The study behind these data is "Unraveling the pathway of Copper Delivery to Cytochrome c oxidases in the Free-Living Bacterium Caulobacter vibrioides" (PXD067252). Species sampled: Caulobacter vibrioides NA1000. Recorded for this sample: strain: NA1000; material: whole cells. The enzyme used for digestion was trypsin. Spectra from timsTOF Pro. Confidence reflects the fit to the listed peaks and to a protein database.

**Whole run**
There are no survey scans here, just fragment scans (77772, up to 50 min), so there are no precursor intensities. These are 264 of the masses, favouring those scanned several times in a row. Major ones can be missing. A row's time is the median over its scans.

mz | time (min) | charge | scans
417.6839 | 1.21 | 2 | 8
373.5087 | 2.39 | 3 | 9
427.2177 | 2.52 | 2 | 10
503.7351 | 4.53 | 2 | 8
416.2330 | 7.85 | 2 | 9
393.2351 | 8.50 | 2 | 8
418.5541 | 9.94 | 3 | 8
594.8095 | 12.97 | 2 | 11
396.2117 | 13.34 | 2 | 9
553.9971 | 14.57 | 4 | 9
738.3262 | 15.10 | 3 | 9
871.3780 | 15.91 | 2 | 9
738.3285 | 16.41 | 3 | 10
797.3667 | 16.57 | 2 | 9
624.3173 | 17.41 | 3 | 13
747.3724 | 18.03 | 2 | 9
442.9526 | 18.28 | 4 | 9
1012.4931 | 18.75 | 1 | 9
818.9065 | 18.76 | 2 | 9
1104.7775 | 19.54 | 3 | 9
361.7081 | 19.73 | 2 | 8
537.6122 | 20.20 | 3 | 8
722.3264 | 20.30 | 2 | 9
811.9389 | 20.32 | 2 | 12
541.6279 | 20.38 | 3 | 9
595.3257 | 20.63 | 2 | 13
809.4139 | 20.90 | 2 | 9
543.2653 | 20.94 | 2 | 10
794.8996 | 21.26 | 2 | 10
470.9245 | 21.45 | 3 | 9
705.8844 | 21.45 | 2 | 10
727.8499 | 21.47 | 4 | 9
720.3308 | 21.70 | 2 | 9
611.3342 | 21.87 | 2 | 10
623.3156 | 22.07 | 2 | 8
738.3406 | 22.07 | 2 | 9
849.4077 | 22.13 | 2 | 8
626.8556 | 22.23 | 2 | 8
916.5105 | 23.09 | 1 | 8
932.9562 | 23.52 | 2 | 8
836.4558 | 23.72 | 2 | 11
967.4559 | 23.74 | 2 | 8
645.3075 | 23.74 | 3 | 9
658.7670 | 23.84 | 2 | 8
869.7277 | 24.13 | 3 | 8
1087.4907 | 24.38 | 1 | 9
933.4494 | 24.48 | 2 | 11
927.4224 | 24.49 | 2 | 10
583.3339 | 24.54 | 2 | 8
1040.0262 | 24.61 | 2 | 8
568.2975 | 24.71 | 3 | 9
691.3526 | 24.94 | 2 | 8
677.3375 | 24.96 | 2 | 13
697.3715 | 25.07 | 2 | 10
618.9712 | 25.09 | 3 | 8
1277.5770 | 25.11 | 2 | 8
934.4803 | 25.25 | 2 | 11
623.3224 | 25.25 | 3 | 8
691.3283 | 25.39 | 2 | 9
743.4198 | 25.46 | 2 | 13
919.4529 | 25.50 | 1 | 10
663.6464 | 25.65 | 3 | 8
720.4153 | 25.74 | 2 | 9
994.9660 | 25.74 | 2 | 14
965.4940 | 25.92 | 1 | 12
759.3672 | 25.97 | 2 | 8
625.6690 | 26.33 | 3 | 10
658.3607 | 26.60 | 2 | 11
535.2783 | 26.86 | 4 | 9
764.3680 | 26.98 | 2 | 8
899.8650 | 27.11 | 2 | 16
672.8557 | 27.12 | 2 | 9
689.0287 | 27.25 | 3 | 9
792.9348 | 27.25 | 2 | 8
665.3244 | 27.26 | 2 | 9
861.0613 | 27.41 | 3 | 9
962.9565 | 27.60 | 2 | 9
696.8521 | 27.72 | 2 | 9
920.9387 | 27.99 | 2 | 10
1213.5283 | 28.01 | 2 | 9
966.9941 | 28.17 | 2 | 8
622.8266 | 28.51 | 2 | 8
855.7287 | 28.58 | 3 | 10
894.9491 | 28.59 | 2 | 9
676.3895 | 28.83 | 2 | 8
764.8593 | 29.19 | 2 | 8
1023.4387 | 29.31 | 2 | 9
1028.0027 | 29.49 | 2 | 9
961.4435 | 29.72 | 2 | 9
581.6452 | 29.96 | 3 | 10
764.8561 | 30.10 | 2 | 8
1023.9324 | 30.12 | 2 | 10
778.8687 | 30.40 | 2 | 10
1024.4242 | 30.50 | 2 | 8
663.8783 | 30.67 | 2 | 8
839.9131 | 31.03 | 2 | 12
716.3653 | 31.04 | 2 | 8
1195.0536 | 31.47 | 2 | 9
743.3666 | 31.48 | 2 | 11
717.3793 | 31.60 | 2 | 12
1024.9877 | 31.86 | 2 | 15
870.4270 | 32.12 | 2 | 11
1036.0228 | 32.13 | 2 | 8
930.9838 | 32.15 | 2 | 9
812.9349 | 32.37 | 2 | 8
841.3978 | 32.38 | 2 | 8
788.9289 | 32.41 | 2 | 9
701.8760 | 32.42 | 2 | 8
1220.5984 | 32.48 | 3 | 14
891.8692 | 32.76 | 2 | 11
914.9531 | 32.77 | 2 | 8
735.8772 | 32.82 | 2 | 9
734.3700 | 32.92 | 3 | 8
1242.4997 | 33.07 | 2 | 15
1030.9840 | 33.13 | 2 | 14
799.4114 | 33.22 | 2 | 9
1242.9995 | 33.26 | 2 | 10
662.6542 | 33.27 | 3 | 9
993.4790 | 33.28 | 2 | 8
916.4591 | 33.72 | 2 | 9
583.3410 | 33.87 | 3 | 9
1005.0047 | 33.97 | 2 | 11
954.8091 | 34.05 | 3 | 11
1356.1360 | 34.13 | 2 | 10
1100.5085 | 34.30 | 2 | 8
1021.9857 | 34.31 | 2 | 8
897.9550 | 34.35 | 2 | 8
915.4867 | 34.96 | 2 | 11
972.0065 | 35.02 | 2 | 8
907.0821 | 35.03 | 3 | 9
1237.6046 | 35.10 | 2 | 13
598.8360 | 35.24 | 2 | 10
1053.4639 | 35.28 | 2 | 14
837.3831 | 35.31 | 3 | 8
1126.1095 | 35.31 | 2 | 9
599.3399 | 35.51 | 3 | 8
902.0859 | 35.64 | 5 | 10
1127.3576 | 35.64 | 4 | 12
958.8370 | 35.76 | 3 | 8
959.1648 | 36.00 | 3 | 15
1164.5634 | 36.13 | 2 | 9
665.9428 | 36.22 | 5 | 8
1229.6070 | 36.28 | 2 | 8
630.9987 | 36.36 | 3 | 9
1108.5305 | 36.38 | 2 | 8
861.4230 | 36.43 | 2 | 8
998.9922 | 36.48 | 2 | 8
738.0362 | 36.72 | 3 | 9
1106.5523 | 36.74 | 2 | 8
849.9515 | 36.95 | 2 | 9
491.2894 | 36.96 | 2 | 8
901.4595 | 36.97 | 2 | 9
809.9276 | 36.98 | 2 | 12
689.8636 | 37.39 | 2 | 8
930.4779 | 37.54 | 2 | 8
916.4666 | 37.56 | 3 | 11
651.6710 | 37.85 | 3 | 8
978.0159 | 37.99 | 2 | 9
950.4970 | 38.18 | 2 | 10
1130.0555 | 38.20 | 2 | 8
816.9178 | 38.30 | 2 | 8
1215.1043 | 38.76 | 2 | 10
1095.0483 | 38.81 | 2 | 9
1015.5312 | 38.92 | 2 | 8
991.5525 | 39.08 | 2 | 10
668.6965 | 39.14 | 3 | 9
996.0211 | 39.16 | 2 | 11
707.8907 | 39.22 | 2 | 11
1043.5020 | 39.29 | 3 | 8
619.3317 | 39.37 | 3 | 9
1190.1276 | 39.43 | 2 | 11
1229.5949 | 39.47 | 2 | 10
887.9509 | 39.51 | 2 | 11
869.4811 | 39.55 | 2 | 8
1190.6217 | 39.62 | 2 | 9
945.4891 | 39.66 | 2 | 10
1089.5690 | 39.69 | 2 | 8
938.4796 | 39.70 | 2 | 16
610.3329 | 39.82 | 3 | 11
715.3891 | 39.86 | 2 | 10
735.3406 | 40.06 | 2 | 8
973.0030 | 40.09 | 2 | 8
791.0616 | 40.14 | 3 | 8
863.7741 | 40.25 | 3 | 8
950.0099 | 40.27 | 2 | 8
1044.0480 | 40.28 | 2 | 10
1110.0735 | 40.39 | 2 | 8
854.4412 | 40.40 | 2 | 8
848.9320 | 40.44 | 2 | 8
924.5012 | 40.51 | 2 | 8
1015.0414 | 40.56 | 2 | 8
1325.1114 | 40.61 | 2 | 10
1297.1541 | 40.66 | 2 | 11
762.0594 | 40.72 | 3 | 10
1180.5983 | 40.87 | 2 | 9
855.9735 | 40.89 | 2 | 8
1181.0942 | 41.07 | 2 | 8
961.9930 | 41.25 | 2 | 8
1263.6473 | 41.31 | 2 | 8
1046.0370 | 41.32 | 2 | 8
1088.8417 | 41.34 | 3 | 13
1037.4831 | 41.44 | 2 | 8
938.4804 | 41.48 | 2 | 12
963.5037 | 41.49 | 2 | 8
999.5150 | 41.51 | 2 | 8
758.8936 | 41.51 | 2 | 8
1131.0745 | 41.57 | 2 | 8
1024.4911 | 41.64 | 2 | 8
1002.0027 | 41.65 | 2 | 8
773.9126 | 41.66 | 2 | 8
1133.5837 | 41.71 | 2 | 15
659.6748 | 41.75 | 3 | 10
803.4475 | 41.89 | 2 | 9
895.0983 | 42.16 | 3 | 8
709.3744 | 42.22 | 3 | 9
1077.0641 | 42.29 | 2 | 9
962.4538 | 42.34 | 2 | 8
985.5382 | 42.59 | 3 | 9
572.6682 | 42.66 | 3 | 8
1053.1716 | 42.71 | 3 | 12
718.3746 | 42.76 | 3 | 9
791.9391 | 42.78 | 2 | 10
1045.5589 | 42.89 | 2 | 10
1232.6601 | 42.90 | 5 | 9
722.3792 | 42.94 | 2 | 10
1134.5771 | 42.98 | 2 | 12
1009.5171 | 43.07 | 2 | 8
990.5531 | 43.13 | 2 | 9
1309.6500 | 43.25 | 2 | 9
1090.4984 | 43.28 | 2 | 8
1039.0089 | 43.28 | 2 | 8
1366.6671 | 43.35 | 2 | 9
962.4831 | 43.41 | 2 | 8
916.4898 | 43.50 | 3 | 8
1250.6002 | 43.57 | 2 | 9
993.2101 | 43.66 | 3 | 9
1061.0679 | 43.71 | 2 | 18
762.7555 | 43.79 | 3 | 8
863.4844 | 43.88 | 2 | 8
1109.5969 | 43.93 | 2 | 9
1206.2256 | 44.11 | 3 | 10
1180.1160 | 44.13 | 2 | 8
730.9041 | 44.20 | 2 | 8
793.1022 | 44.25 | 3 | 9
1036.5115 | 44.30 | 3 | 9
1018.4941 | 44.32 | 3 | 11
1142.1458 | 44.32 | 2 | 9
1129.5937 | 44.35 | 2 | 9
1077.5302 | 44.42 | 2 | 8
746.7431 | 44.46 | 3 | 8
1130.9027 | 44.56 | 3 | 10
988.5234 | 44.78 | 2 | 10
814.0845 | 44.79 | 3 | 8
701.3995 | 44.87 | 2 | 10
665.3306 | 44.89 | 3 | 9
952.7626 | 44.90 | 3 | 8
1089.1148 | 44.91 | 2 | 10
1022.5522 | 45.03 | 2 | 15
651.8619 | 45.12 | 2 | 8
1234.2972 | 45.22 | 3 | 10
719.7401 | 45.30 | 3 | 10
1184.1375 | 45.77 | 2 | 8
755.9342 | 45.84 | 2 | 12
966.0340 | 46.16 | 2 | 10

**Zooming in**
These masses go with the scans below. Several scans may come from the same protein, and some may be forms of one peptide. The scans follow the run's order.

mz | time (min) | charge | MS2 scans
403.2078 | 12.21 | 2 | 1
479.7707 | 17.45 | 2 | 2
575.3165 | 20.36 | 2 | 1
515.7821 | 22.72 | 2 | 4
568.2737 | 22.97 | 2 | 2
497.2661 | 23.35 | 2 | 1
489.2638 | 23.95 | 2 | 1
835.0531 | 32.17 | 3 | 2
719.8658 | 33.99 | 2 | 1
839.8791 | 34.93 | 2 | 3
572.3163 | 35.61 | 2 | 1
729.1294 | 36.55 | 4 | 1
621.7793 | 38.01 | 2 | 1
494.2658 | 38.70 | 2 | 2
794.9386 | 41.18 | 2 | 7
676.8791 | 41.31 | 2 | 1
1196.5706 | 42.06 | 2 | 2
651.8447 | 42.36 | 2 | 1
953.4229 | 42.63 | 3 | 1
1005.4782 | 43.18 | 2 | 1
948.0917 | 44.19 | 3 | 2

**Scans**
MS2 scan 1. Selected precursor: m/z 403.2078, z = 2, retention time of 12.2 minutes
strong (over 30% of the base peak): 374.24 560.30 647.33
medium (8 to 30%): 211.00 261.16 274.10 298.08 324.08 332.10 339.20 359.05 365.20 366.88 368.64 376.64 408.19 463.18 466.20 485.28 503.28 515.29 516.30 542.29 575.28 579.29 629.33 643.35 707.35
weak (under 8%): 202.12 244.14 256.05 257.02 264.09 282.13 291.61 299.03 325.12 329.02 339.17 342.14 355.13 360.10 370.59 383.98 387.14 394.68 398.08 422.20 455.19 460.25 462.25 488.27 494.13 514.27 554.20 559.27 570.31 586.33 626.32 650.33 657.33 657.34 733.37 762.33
Peptide call: SASGELGGK (near certain, 99%)
Protein: Myo-inositol 2-dehydrogenase IdhA (idhA, A0A0H3C7V9)
Peaks accounted for:
ion	m/z
y7	647.33
y6	560.30
y4	374.24
y5	503.28
y3	261.16
y5-H2O	485.28
y6-H2O	542.29
SGE internal	274.10
y7-H2O	629.33

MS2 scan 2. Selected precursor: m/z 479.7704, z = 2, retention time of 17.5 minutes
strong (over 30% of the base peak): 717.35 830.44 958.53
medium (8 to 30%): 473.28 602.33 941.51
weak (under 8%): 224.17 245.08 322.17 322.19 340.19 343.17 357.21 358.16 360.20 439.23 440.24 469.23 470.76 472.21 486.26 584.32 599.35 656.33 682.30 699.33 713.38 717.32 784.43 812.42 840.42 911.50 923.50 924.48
Peptide call: KLDELNAR (near certain, 99%)
Protein: Peptide chain release factor 2 (prfB, B8GWM3)
Peaks accounted for:
ion	m/z
parent	958.53
y6	717.35
y7	830.44
y5	602.33
y4	473.28
y3	360.20
y6-H2O	699.33
y5-H2O	584.32
b3	357.21
y7-H2O	812.42
y3-NH3	343.17
DELN internal	472.21
DE internal	245.08
LDE internal	358.16
b4	486.26
b4-NH3	469.23
parent-H2O 2+	470.76
b2-H2O	224.17
b6	713.38
b3-NH3	340.19
b5	599.35
b7	784.43

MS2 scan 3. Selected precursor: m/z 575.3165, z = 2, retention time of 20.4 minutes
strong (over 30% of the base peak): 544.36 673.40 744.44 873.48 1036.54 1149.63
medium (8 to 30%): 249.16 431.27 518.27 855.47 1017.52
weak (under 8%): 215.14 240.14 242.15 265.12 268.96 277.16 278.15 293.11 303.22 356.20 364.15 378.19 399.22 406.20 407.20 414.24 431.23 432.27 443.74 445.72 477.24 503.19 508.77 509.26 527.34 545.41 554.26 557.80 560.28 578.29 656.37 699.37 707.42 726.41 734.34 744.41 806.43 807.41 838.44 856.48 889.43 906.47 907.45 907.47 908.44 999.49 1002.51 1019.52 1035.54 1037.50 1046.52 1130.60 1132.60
Peptide call: LYEAELQKR (near certain, 99%)
Protein: Peptide chain release factor 2 (prfB, B8GWM3)
Peaks accounted for:
ion	m/z
y7	873.48
y6	744.44
y8	1036.54
parent	1149.63
y4	544.36
y5	673.40
y7-H2O	855.47
a2	249.16
y3	431.27
b3	406.20
YE-CO internal	265.12
y2	303.22
YE internal	293.11
b2	277.16
y8-NH3	1019.52
YEA internal	364.15
y4-NH3	527.34
y3-NH3	414.24
y5-NH3	656.37

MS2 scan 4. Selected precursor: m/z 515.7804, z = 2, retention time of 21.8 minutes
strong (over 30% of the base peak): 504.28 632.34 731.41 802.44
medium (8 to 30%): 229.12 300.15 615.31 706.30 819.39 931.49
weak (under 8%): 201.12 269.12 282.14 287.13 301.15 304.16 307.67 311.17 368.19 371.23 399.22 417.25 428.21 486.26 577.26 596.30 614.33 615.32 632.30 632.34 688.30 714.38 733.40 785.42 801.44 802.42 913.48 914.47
Peptide call: VEAVQSIER (near certain, 99%)
Protein: Peptide chain release factor 2 (prfB, B8GWM3)
Peaks accounted for:
ion	m/z
y7	802.44
y5	632.34
y6	731.41
y4	504.28
y8	931.49
b3	300.15
b2	229.12
y5-NH3	615.31
y8-H2O	913.48
y5-H2O	614.33
y3	417.25
y7-NH3	785.42
a4	371.23
y2	304.16
y8-NH3	914.47
b4	399.22
y2-NH3	287.13
b3-H2O	282.14
b6-H2O	596.30
y5-H2O 2+	307.67
y6-NH3	714.38
a2	201.12
y4-H2O	486.26
EAVQ internal	428.21

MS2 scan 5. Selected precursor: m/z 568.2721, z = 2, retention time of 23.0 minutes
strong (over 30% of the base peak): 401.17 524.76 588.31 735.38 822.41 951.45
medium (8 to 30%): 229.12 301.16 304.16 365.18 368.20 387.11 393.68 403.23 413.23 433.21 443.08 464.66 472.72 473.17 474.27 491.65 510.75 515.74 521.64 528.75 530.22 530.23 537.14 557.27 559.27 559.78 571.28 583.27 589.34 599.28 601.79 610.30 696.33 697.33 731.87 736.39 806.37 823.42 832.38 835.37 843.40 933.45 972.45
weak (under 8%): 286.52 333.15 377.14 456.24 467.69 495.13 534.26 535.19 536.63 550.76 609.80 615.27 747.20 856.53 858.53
Peptide call: SPESFNAVER (near certain, 99%)
Protein: HipA-family phosphatidylinositol 3/4-kinase (CCNA_02858, A0A0H3CA56)
Peaks accounted for:
ion	m/z
y7	822.41
y5	588.31
y9 2+	524.76
y6	735.38
y8	951.45
b4	401.17
y4	474.27
y3	403.23
y5-NH3	571.28
y8-H2O	933.45
parent-H2O 2+ 13C	559.78
y9-H2O 2+	515.74
b5-H2O	530.23
y2	304.16
parent-H2O 2+	559.27
b8	832.38
y6 2+	368.20
VE internal	229.12
FNA internal	333.15

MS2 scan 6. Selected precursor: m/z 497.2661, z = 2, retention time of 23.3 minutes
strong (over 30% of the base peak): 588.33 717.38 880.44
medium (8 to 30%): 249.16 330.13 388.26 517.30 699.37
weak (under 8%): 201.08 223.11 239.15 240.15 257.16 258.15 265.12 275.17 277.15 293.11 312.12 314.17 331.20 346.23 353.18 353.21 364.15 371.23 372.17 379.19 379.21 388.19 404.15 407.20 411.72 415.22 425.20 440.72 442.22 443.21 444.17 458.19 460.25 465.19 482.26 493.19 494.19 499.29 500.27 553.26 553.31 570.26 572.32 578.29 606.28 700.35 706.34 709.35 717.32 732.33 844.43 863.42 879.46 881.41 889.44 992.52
Against scan 3, the neutral mass is about 156.10 Da lighter. Recurring here: scan 3's b2. Moved by the same mass: that scan's y3 to 275.17 (y2 here), y4 to 388.26 (y3 here), y5 to 517.30 (y4 here), y6 to 588.33 (y5 here), y7 to 717.38 (y6 here).
Peptide call: LYEAELQK (near certain, 99%)
Protein: Peptide chain release factor 2 (prfB, B8GWM3)
Peaks accounted for:
ion	m/z
y6	717.38
y7	880.44
y5	588.33
a2	249.16
y3	388.26
y6-H2O	699.37
y4	517.30
EAE internal	330.13
YE internal	293.11
EAEL internal	443.21
EAE-H2O internal	312.12
AEL internal	314.17
b5	606.28
y2-NH3	258.15
y4-H2O	499.29
YEA internal	364.15
b2	277.15
y7-NH3	863.42
YEAE internal	493.19
y2-H2O	257.16
b3-H2O	388.19
y7 2+	440.72
y6-NH3	700.35
y3-NH3	371.23
y2	275.17
y4-NH3	500.27

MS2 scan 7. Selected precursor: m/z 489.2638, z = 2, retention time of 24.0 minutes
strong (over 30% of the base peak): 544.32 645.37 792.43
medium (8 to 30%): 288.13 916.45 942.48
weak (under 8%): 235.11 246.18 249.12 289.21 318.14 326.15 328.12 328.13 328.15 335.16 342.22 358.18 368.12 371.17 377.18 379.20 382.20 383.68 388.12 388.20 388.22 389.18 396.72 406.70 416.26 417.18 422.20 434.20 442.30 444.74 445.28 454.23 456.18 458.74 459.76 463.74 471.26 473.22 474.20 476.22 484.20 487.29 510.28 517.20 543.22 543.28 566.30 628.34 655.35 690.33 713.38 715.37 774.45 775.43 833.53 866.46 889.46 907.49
Peptide call: ANFTGAQLR (near certain, 99%)
Protein: Pentapeptide repeat protein (CCNA_02343, A0A0H3C8U2)
Peaks accounted for:
ion	m/z
y6	645.37
y5	544.32
y7	792.43
y6-NH3	628.34
y3	416.26
FT internal	249.12
y8-NH3	889.46
b4-NH3	417.18
b7	690.33
y4	487.29
y7 2+	396.72
TGAQ internal	358.18
b5-H2O	473.22
b5-NH3	474.20
y7-NH3 2+	388.20
FTGA internal	377.18
b4	434.20
y8-H2O 2+	444.74

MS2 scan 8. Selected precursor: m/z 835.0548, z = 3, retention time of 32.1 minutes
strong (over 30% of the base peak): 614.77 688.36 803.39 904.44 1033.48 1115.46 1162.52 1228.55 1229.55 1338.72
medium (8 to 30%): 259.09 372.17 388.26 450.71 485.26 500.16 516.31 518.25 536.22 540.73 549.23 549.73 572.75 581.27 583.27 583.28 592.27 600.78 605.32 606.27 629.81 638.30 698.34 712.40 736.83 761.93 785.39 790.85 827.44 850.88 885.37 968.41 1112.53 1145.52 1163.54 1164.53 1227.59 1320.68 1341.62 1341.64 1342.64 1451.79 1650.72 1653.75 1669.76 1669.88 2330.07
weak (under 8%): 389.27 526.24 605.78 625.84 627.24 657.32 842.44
Peptide call: WANAHGM(ox)TTELIEETDGDQAGIK (near certain, 99%)
Protein: Peptide chain release factor 2 (prfB, B8GWM3)
Peaks accounted for:
ion	m/z
b10	1115.46
y9	904.44
y10	1033.48
y7	688.36
y8	803.39
y11	1162.52
b11 2+	614.77
b11	1228.55
y5	516.31
b10-H2O 2+ 13C	549.73
b10-H2O 2+	549.23
b9-H2O	968.41
y12 2+	638.30
b12	1341.62
y4	388.26
b11-NH3 2+	606.27
b15 2+	850.88
y11-H2O 2+	572.75
ELIE internal	485.26
y8-H2O	785.39
b8	885.37
EE internal	259.09
b3	372.17

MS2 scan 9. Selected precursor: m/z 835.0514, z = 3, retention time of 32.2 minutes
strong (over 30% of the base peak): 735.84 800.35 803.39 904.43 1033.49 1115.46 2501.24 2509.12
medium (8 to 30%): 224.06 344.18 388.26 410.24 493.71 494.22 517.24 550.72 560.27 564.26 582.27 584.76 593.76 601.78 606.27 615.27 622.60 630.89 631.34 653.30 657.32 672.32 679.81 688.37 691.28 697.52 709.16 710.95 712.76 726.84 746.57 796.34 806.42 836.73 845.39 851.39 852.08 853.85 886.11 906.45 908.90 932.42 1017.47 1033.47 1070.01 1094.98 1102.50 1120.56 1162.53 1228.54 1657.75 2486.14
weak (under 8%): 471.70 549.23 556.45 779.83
Same precursor as scan 8 and at about the same time. Recurring here: that scan's b10, b11, y4, y7, y8, y9, y10 and y11.
Peptide call: WANAHGM(ox)TTELIEETDGDQAGIK (very likely, 90%)
Protein: Peptide chain release factor 2 (prfB, B8GWM3)
Peaks accounted for:
ion	m/z
b10	1115.46
y9	904.43
b14 2+	800.35
b13 2+	735.84
y10	1033.49
y8	803.39
y11	1162.53
y7	688.37
y4	388.26
y6	631.34
b13-H2O 2+	726.84
y10 2+	517.24
b11-NH3 2+	606.27
b11	1228.54
TEL internal	344.18
b9 2+	493.71
b10-H2O 2+	549.23

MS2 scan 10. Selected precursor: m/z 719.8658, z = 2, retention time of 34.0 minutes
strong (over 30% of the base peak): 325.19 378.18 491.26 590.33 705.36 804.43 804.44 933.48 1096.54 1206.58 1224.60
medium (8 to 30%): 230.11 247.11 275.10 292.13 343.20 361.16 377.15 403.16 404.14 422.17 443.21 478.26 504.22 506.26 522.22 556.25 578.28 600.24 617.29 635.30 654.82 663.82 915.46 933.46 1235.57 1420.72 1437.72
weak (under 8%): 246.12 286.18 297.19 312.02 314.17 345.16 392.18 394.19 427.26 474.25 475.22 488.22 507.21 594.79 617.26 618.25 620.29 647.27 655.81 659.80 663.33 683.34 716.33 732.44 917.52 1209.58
Peptide call: LTQYEVDVIC(cam)AK (near certain, 99%)
Protein: Pentapeptide repeat protein (CCNA_02343, A0A0H3C8U2)
Peaks accounted for:
ion	m/z
y6	705.36
y9	1096.54
y10-H2O	1206.58
y5	590.33
y3	378.18
y7	804.43
y4	491.26
y8	933.48
b3-H2O	325.19
y10	1224.60
b5	635.30
b3	343.20
b5-H2O	617.29
TQYE internal	522.22
a4	478.26
QY internal	292.13
b4	506.26
EVDV internal	443.21
y3-NH3	361.16
y11-NH3 2+	654.82
y8-H2O	915.46
IC(cam)A internal	345.16
YEV internal	392.18
VDV internal	314.17
YEVD internal	507.21
DVIC(cam) internal	488.22

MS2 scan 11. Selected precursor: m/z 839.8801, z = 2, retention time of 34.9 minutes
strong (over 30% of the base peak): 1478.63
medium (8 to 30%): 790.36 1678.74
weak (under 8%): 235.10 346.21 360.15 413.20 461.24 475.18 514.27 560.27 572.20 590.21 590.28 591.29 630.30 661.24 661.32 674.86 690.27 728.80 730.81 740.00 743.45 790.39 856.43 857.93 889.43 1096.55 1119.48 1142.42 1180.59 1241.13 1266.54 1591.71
Peptide call: SLPDFDDVEAEDQAK (near certain, 99%)
Protein: Ferritin-like domain protein (CCNA_01806, A0A0H3CAC8)
Peaks accounted for:
ion	m/z
y13	1478.63
y7	790.36
parent	1678.74
y6	661.32
y11	1266.54
y4	461.24
b5	560.27
y10	1119.48
PDF internal	360.15
y8	889.43
y13-H2O 2+	730.81
PDFDD internal	590.21
y14	1591.71
y3	346.21
b4	413.20
y5	590.28

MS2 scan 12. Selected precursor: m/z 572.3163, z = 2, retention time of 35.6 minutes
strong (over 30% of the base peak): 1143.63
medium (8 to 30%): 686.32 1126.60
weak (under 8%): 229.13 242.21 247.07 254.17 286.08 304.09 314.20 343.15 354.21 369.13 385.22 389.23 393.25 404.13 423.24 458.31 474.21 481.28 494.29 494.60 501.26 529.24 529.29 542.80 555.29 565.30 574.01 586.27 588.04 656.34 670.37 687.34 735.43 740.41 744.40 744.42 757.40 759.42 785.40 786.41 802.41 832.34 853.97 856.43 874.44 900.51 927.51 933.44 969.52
Peptide call: RLDWDVALR (near certain, 99%)
Protein: a variant or close relative of Peptide chain release factor 2 (prfB, B8GWM3)
Peaks accounted for:
ion	m/z
parent	1143.63
b5	686.32
y4	458.31
y6	759.42
y7	874.44
b3	385.22
b8	969.52
b7	856.43
b6	785.40
a6	757.40

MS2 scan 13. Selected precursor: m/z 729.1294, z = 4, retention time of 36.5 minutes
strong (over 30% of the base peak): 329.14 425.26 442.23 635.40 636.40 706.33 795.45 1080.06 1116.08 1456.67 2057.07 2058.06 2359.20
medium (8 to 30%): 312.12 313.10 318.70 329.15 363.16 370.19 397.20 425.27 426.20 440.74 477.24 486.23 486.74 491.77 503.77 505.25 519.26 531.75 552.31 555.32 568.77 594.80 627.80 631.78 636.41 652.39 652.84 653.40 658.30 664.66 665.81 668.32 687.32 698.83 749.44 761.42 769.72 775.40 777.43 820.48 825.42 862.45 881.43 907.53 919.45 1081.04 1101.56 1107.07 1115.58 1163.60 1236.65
Peptide call: not identified

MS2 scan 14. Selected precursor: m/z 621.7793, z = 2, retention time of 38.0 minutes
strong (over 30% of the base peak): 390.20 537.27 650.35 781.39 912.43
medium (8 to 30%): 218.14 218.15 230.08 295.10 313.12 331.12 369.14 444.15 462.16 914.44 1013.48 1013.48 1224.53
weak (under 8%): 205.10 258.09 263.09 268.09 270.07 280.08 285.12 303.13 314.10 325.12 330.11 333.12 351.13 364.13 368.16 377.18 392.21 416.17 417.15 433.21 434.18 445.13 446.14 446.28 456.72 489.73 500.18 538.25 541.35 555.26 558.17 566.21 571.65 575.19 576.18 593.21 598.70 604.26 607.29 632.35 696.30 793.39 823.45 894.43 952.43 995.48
Peptide call: DNTMMLFGDAK (near certain, 99%)
Protein: NAD(P) transhydrogenase subunit beta (CCNA_03412, A0A0H3CEU9)
Peaks accounted for:
ion	m/z
y7	781.39
y6	650.35
y5	537.27
y4	390.20
y8	912.43
b3-H2O	313.12
b3	331.12
b4-H2O	444.15
b2	230.08
b4	462.16
y9	1013.48
y2	218.15
y9-H2O	995.48
b4-NH3	445.13
b5-NH3	576.18
y10-H2O 2+	555.26
y8 2+	456.72
b5	593.21
LFGD internal	433.21
y8-H2O	894.43
y6-H2O	632.35
b5-H2O	575.19
b3-NH3	314.10
a3	303.13

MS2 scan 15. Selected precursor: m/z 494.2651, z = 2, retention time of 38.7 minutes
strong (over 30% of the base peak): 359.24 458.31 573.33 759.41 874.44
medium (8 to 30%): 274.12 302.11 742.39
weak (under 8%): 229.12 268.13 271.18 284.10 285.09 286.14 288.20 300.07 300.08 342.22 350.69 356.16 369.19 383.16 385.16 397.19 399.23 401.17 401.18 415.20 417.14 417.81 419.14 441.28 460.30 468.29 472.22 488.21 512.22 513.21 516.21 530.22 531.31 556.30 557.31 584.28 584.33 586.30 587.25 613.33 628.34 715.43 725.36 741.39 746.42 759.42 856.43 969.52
Relative to scan 12, this peptide measures about 156.10 Da lighter. The peaks in common include scan 12's y4, y6 and y7. Shifted by that mass: that scan's b3 to 229.12 (b2 here), b5 to 530.22 (b4 here).
Peptide call: LDWDVALR (near certain, 99%)
Protein: a variant or close relative of Peptide chain release factor 2 (prfB, B8GWM3)
Peaks accounted for:
ion	m/z
y6	759.41
y5	573.33
y7	874.44
y4	458.31
y3	359.24
y6-NH3	742.39
DW internal	302.11
DW-CO internal	274.12
DWD internal	417.14
y7-H2O	856.43
y3-NH3	342.22
y2	288.20
y2-NH3	271.18
b4	530.22
DWDV internal	516.21
y4-NH3	441.28
WDV internal	401.18
WDVA internal	472.22
y5-NH3	556.30
b3-H2O	397.19
b2	229.12
b3	415.20

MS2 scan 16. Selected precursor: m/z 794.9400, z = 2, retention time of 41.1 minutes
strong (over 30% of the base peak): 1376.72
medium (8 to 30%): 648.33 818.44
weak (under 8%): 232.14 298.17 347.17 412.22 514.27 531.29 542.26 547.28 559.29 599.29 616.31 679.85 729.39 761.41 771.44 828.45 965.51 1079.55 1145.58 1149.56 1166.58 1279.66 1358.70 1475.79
Peptide call: IVPLSNFGITTVDGR (near certain, 99%)
Protein: DUF2170 domain-containing protein (CCNA_02448, A0A0H3C934)
Peaks accounted for:
ion	m/z
y13	1376.72
y8	818.44
y6	648.33
y11	1166.58
y13-H2O	1358.70
y13-H2O 2+	679.85
y9	965.51
y10	1079.55
PLSNF internal	559.29
y5	547.28
y14	1475.79
y7	761.41
y14-H2O 2+	729.39
PLSN internal	412.22
PLS internal	298.17
y12	1279.66
b7	771.44
PLSNFG internal	616.31
y3	347.17
y11-NH3	1149.56
y2	232.14

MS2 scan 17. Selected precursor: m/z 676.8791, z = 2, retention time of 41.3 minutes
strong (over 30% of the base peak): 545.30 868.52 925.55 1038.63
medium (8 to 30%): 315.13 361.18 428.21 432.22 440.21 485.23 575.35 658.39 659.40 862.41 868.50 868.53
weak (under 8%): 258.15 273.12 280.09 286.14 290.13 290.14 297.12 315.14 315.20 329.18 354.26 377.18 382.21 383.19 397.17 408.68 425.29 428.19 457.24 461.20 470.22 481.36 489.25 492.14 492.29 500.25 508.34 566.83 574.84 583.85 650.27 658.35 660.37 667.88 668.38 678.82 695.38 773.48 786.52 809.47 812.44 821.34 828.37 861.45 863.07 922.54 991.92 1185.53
Peptide call: DAQLGPLLIAADR (near certain, 99%)
Protein: Pentapeptide repeat protein (CCNA_02343, A0A0H3C8U2)
Peaks accounted for:
ion	m/z
y9	925.55
y8	868.52
y5	545.30
y10	1038.63
b3	315.13
y4	432.22
b5	485.23
y6	658.39
y3	361.18
b4	428.21
a5	457.24
b3-H2O	297.12
parent-NH3 2+	668.38
y2	290.14
y2-NH3	273.12
b7	695.38
y11 2+	583.85
y11-H2O 2+	574.84
parent-H2O 2+	667.88

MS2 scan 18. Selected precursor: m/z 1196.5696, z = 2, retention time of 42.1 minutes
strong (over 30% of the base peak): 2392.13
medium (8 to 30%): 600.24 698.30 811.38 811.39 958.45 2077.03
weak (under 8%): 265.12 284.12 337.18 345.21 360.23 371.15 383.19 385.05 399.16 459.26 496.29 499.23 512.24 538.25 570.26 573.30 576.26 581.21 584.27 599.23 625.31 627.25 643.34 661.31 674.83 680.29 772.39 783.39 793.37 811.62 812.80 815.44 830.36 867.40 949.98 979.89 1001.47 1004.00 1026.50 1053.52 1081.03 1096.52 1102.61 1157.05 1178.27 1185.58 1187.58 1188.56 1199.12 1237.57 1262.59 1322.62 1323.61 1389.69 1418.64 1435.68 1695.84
Peptide call: EADPDAVLFINDYNLENNPTK (near certain, 99%)
Protein: Beta-xylanase (CCNA_03137, A0A0H3CBI1)
Peaks accounted for:
ion	m/z
parent	2392.13
b7	698.30
y18	2077.03
b9	958.45
b8	811.38
PDAV internal	383.19
b8-H2O	793.37
b6	599.23
y4	459.26
y7	815.44
VLF internal	360.23
y5	573.30
parent-H2O 2+	1187.58
y19 2+	1096.52
a8	783.39
b7-H2O	680.29
b11	1185.58
y11 2+	661.31
b10-H2O	1053.52

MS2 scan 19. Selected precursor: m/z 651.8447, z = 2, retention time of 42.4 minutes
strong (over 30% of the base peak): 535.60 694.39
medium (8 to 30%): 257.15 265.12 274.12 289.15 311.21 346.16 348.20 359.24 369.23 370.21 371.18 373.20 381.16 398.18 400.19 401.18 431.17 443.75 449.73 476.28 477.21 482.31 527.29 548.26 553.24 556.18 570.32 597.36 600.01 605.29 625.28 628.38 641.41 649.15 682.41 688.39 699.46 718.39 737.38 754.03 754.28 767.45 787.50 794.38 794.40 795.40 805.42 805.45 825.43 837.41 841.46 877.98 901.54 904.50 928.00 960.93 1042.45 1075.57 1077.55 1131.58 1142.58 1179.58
Peptide call: AGVFSFPDLPPR (very likely, 90%)
Protein: HipA-family phosphatidylinositol 3/4-kinase (CCNA_02858, A0A0H3CA56)
Peaks accounted for:
ion	m/z
y6	694.39
y7	841.46
y3	369.23
y4	482.31
y9	1075.57

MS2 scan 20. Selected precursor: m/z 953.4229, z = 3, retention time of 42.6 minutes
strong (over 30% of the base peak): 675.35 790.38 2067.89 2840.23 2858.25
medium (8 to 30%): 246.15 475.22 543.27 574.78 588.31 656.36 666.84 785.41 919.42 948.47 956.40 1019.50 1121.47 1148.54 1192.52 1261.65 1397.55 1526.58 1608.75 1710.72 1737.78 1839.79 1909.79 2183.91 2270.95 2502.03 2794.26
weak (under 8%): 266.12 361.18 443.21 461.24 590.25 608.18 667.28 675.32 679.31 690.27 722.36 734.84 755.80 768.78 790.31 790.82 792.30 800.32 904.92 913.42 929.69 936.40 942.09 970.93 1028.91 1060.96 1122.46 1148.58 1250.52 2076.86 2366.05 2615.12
Peptide call: DLKDALEYAELAEM(ox)ESDEDSLNDAR (near certain, 99%)
Protein: Peptide chain release factor 2 (prfB, B8GWM3)
Peaks accounted for:
ion	m/z
parent	2858.25
y7	790.38
y6	675.35
b12 2+	666.84
b11	1261.65
b19	2183.91
b15	1737.78
b9	1019.50
y4	475.22
b7	785.41
b6	656.36
b14	1608.75
b8	948.47
y15	1710.72
y10	1121.47
y5	588.31
y16	1839.79
y8	919.42
y13	1526.58
b10	1148.54
b5	543.27
b10 2+	574.78
y2	246.15
y12	1397.55
y22	2502.03
b20	2270.95
b21 2+	1192.52
y18-NH3 2+	1028.91
b21-H2O	2366.05
ELAE internal	443.21
y14-H2O 2+	790.31
y12-H2O 2+	690.27
b13-H2O 2+	722.36
y3	361.18
y11	1250.52

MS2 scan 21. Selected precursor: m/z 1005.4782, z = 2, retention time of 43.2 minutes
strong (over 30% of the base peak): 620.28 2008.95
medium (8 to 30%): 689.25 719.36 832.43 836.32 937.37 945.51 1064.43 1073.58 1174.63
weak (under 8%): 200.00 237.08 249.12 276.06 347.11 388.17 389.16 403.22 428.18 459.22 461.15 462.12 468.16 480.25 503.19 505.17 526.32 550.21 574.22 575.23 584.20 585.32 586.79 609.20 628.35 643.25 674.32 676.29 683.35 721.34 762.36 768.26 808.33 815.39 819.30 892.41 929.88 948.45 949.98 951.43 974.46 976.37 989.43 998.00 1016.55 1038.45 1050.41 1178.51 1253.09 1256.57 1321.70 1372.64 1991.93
Peptide call: NLC(cam)DADFTGAILVGC(cam)DLR (near certain, 99%)
Protein: Pentapeptide repeat protein (CCNA_02343, A0A0H3C8U2)
Peaks accounted for:
ion	m/z
y5	620.28
y7	832.43
y6	719.36
y8	945.51
b7	836.32
y10	1073.58
b8	937.37
y11	1174.63
b6	689.25
b3	388.17
C(cam)DAD internal	462.12
b7-NH3	819.30
b4	503.19
b11	1178.51
b9-H2O	976.37
a7	808.33
b5	574.22
FT internal	249.12
y12	1321.70
y7-NH3	815.39
y9	1016.55
b13-H2O	1372.64
y3	403.22
C(cam)D internal	276.06
y17 2+	948.45

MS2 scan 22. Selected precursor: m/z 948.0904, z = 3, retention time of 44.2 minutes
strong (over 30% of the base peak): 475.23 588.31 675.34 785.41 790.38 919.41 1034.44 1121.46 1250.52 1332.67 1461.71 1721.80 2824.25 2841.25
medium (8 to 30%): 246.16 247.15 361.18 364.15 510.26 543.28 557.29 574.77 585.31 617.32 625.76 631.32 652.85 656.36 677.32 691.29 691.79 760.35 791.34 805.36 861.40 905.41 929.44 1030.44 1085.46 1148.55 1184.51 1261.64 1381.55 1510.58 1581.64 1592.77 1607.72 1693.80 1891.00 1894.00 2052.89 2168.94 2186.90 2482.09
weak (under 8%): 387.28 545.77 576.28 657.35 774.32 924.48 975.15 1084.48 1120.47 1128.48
Compared with scan 20, this peptide measures about 16.00 Da lighter. The peaks in common include that scan's y3, y4, y5, y6, y7, y8, y10 and y11. Shifted by that mass, divided by the ion's charge: scan 20's b14 to 1592.77, b15 to 1721.80, b21 2+ to 1184.51, y12 to 1381.55, y13 to 1510.58.
Peptide call: DLKDALEYAELAEMESDEDSLNDAR (near certain, 99%)
Protein: Peptide chain release factor 2 (prfB, B8GWM3)
Peaks accounted for:
ion	m/z
y10	1121.46
b12	1332.67
b7	785.41
b15	1721.80
b13	1461.71
y7	790.38
y6	675.34
y9	1034.44
y5	588.31
y4	475.23
y8	919.41
y11	1250.52
b14	1592.77
b15 2+	861.40
y3	361.18
b11 2+	631.32
y11 2+	625.76
b10 2+	574.77
y14	1581.64
b10	1148.55
y12	1381.55
b18	2052.89
a15	1693.80
b22	2482.09
y13	1510.58
y19	2186.90
b9 2+	510.26
b6	656.36
y19-NH3 2+	1085.46
b21 2+	1184.51
y2	246.16
y12 2+	691.29
b11	1261.64
b5	543.28
b19 2+	1084.48

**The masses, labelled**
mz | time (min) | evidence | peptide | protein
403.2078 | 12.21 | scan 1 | SASGELGGK | idhA
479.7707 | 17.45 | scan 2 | KLDELNAR | prfB
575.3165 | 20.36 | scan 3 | LYEAELQKR | prfB
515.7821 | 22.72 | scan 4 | VEAVQSIER | prfB
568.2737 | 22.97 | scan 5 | SPESFNAVER | HipA-family phosphatidylinositol 3/4-kinase (A0A0H3CA56)
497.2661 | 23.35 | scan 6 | LYEAELQK | prfB
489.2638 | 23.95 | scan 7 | ANFTGAQLR | Pentapeptide repeat protein (A0A0H3C8U2)
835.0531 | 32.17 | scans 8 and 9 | WANAHGM(ox)TTELIEETDGDQAGIK | prfB
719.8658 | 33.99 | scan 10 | LTQYEVDVIC(cam)AK | Pentapeptide repeat protein (A0A0H3C8U2)
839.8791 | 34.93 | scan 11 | SLPDFDDVEAEDQAK | Ferritin-like domain protein (A0A0H3CAC8)
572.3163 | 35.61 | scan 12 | RLDWDVALR | a variant or close relative of prfB
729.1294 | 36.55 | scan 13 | unknown | -
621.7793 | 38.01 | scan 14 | DNTMMLFGDAK | NAD(P) transhydrogenase subunit beta (A0A0H3CEU9)
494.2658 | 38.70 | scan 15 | LDWDVALR | a variant or close relative of prfB
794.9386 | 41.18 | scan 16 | IVPLSNFGITTVDGR | DUF2170 domain-containing protein (A0A0H3C934)
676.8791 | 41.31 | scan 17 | DAQLGPLLIAADR | Pentapeptide repeat protein (A0A0H3C8U2)
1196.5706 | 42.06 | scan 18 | EADPDAVLFINDYNLENNPTK | Beta-xylanase (A0A0H3CBI1)
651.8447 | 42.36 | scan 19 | AGVFSFPDLPPR | HipA-family phosphatidylinositol 3/4-kinase (A0A0H3CA56)
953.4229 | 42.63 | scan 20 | DLKDALEYAELAEM(ox)ESDEDSLNDAR | prfB
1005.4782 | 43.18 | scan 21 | NLC(cam)DADFTGAILVGC(cam)DLR | Pentapeptide repeat protein (A0A0H3C8U2)
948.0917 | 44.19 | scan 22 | DLKDALEYAELAEMESDEDSLNDAR | prfB

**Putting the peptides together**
- Scans 2, 3, 4, 6, 8, 9, 12, 15, 20 and 22: 8 peptides of Peptide chain release factor 2 (prfB, B8GWM3) or of its close relatives.
- Scans 5 and 19: 2 peptides of HipA-family phosphatidylinositol 3/4-kinase (CCNA_02858, A0A0H3CA56). These scans cover residues 50-61 and 93-102 of its 435 residues.
- Scans 7, 10, 17 and 21: 4 peptides of Pentapeptide repeat protein (CCNA_02343, A0A0H3C8U2). These scans cover residues 14-25, 55-72, 346-358 and 392-400 of its 419 residues.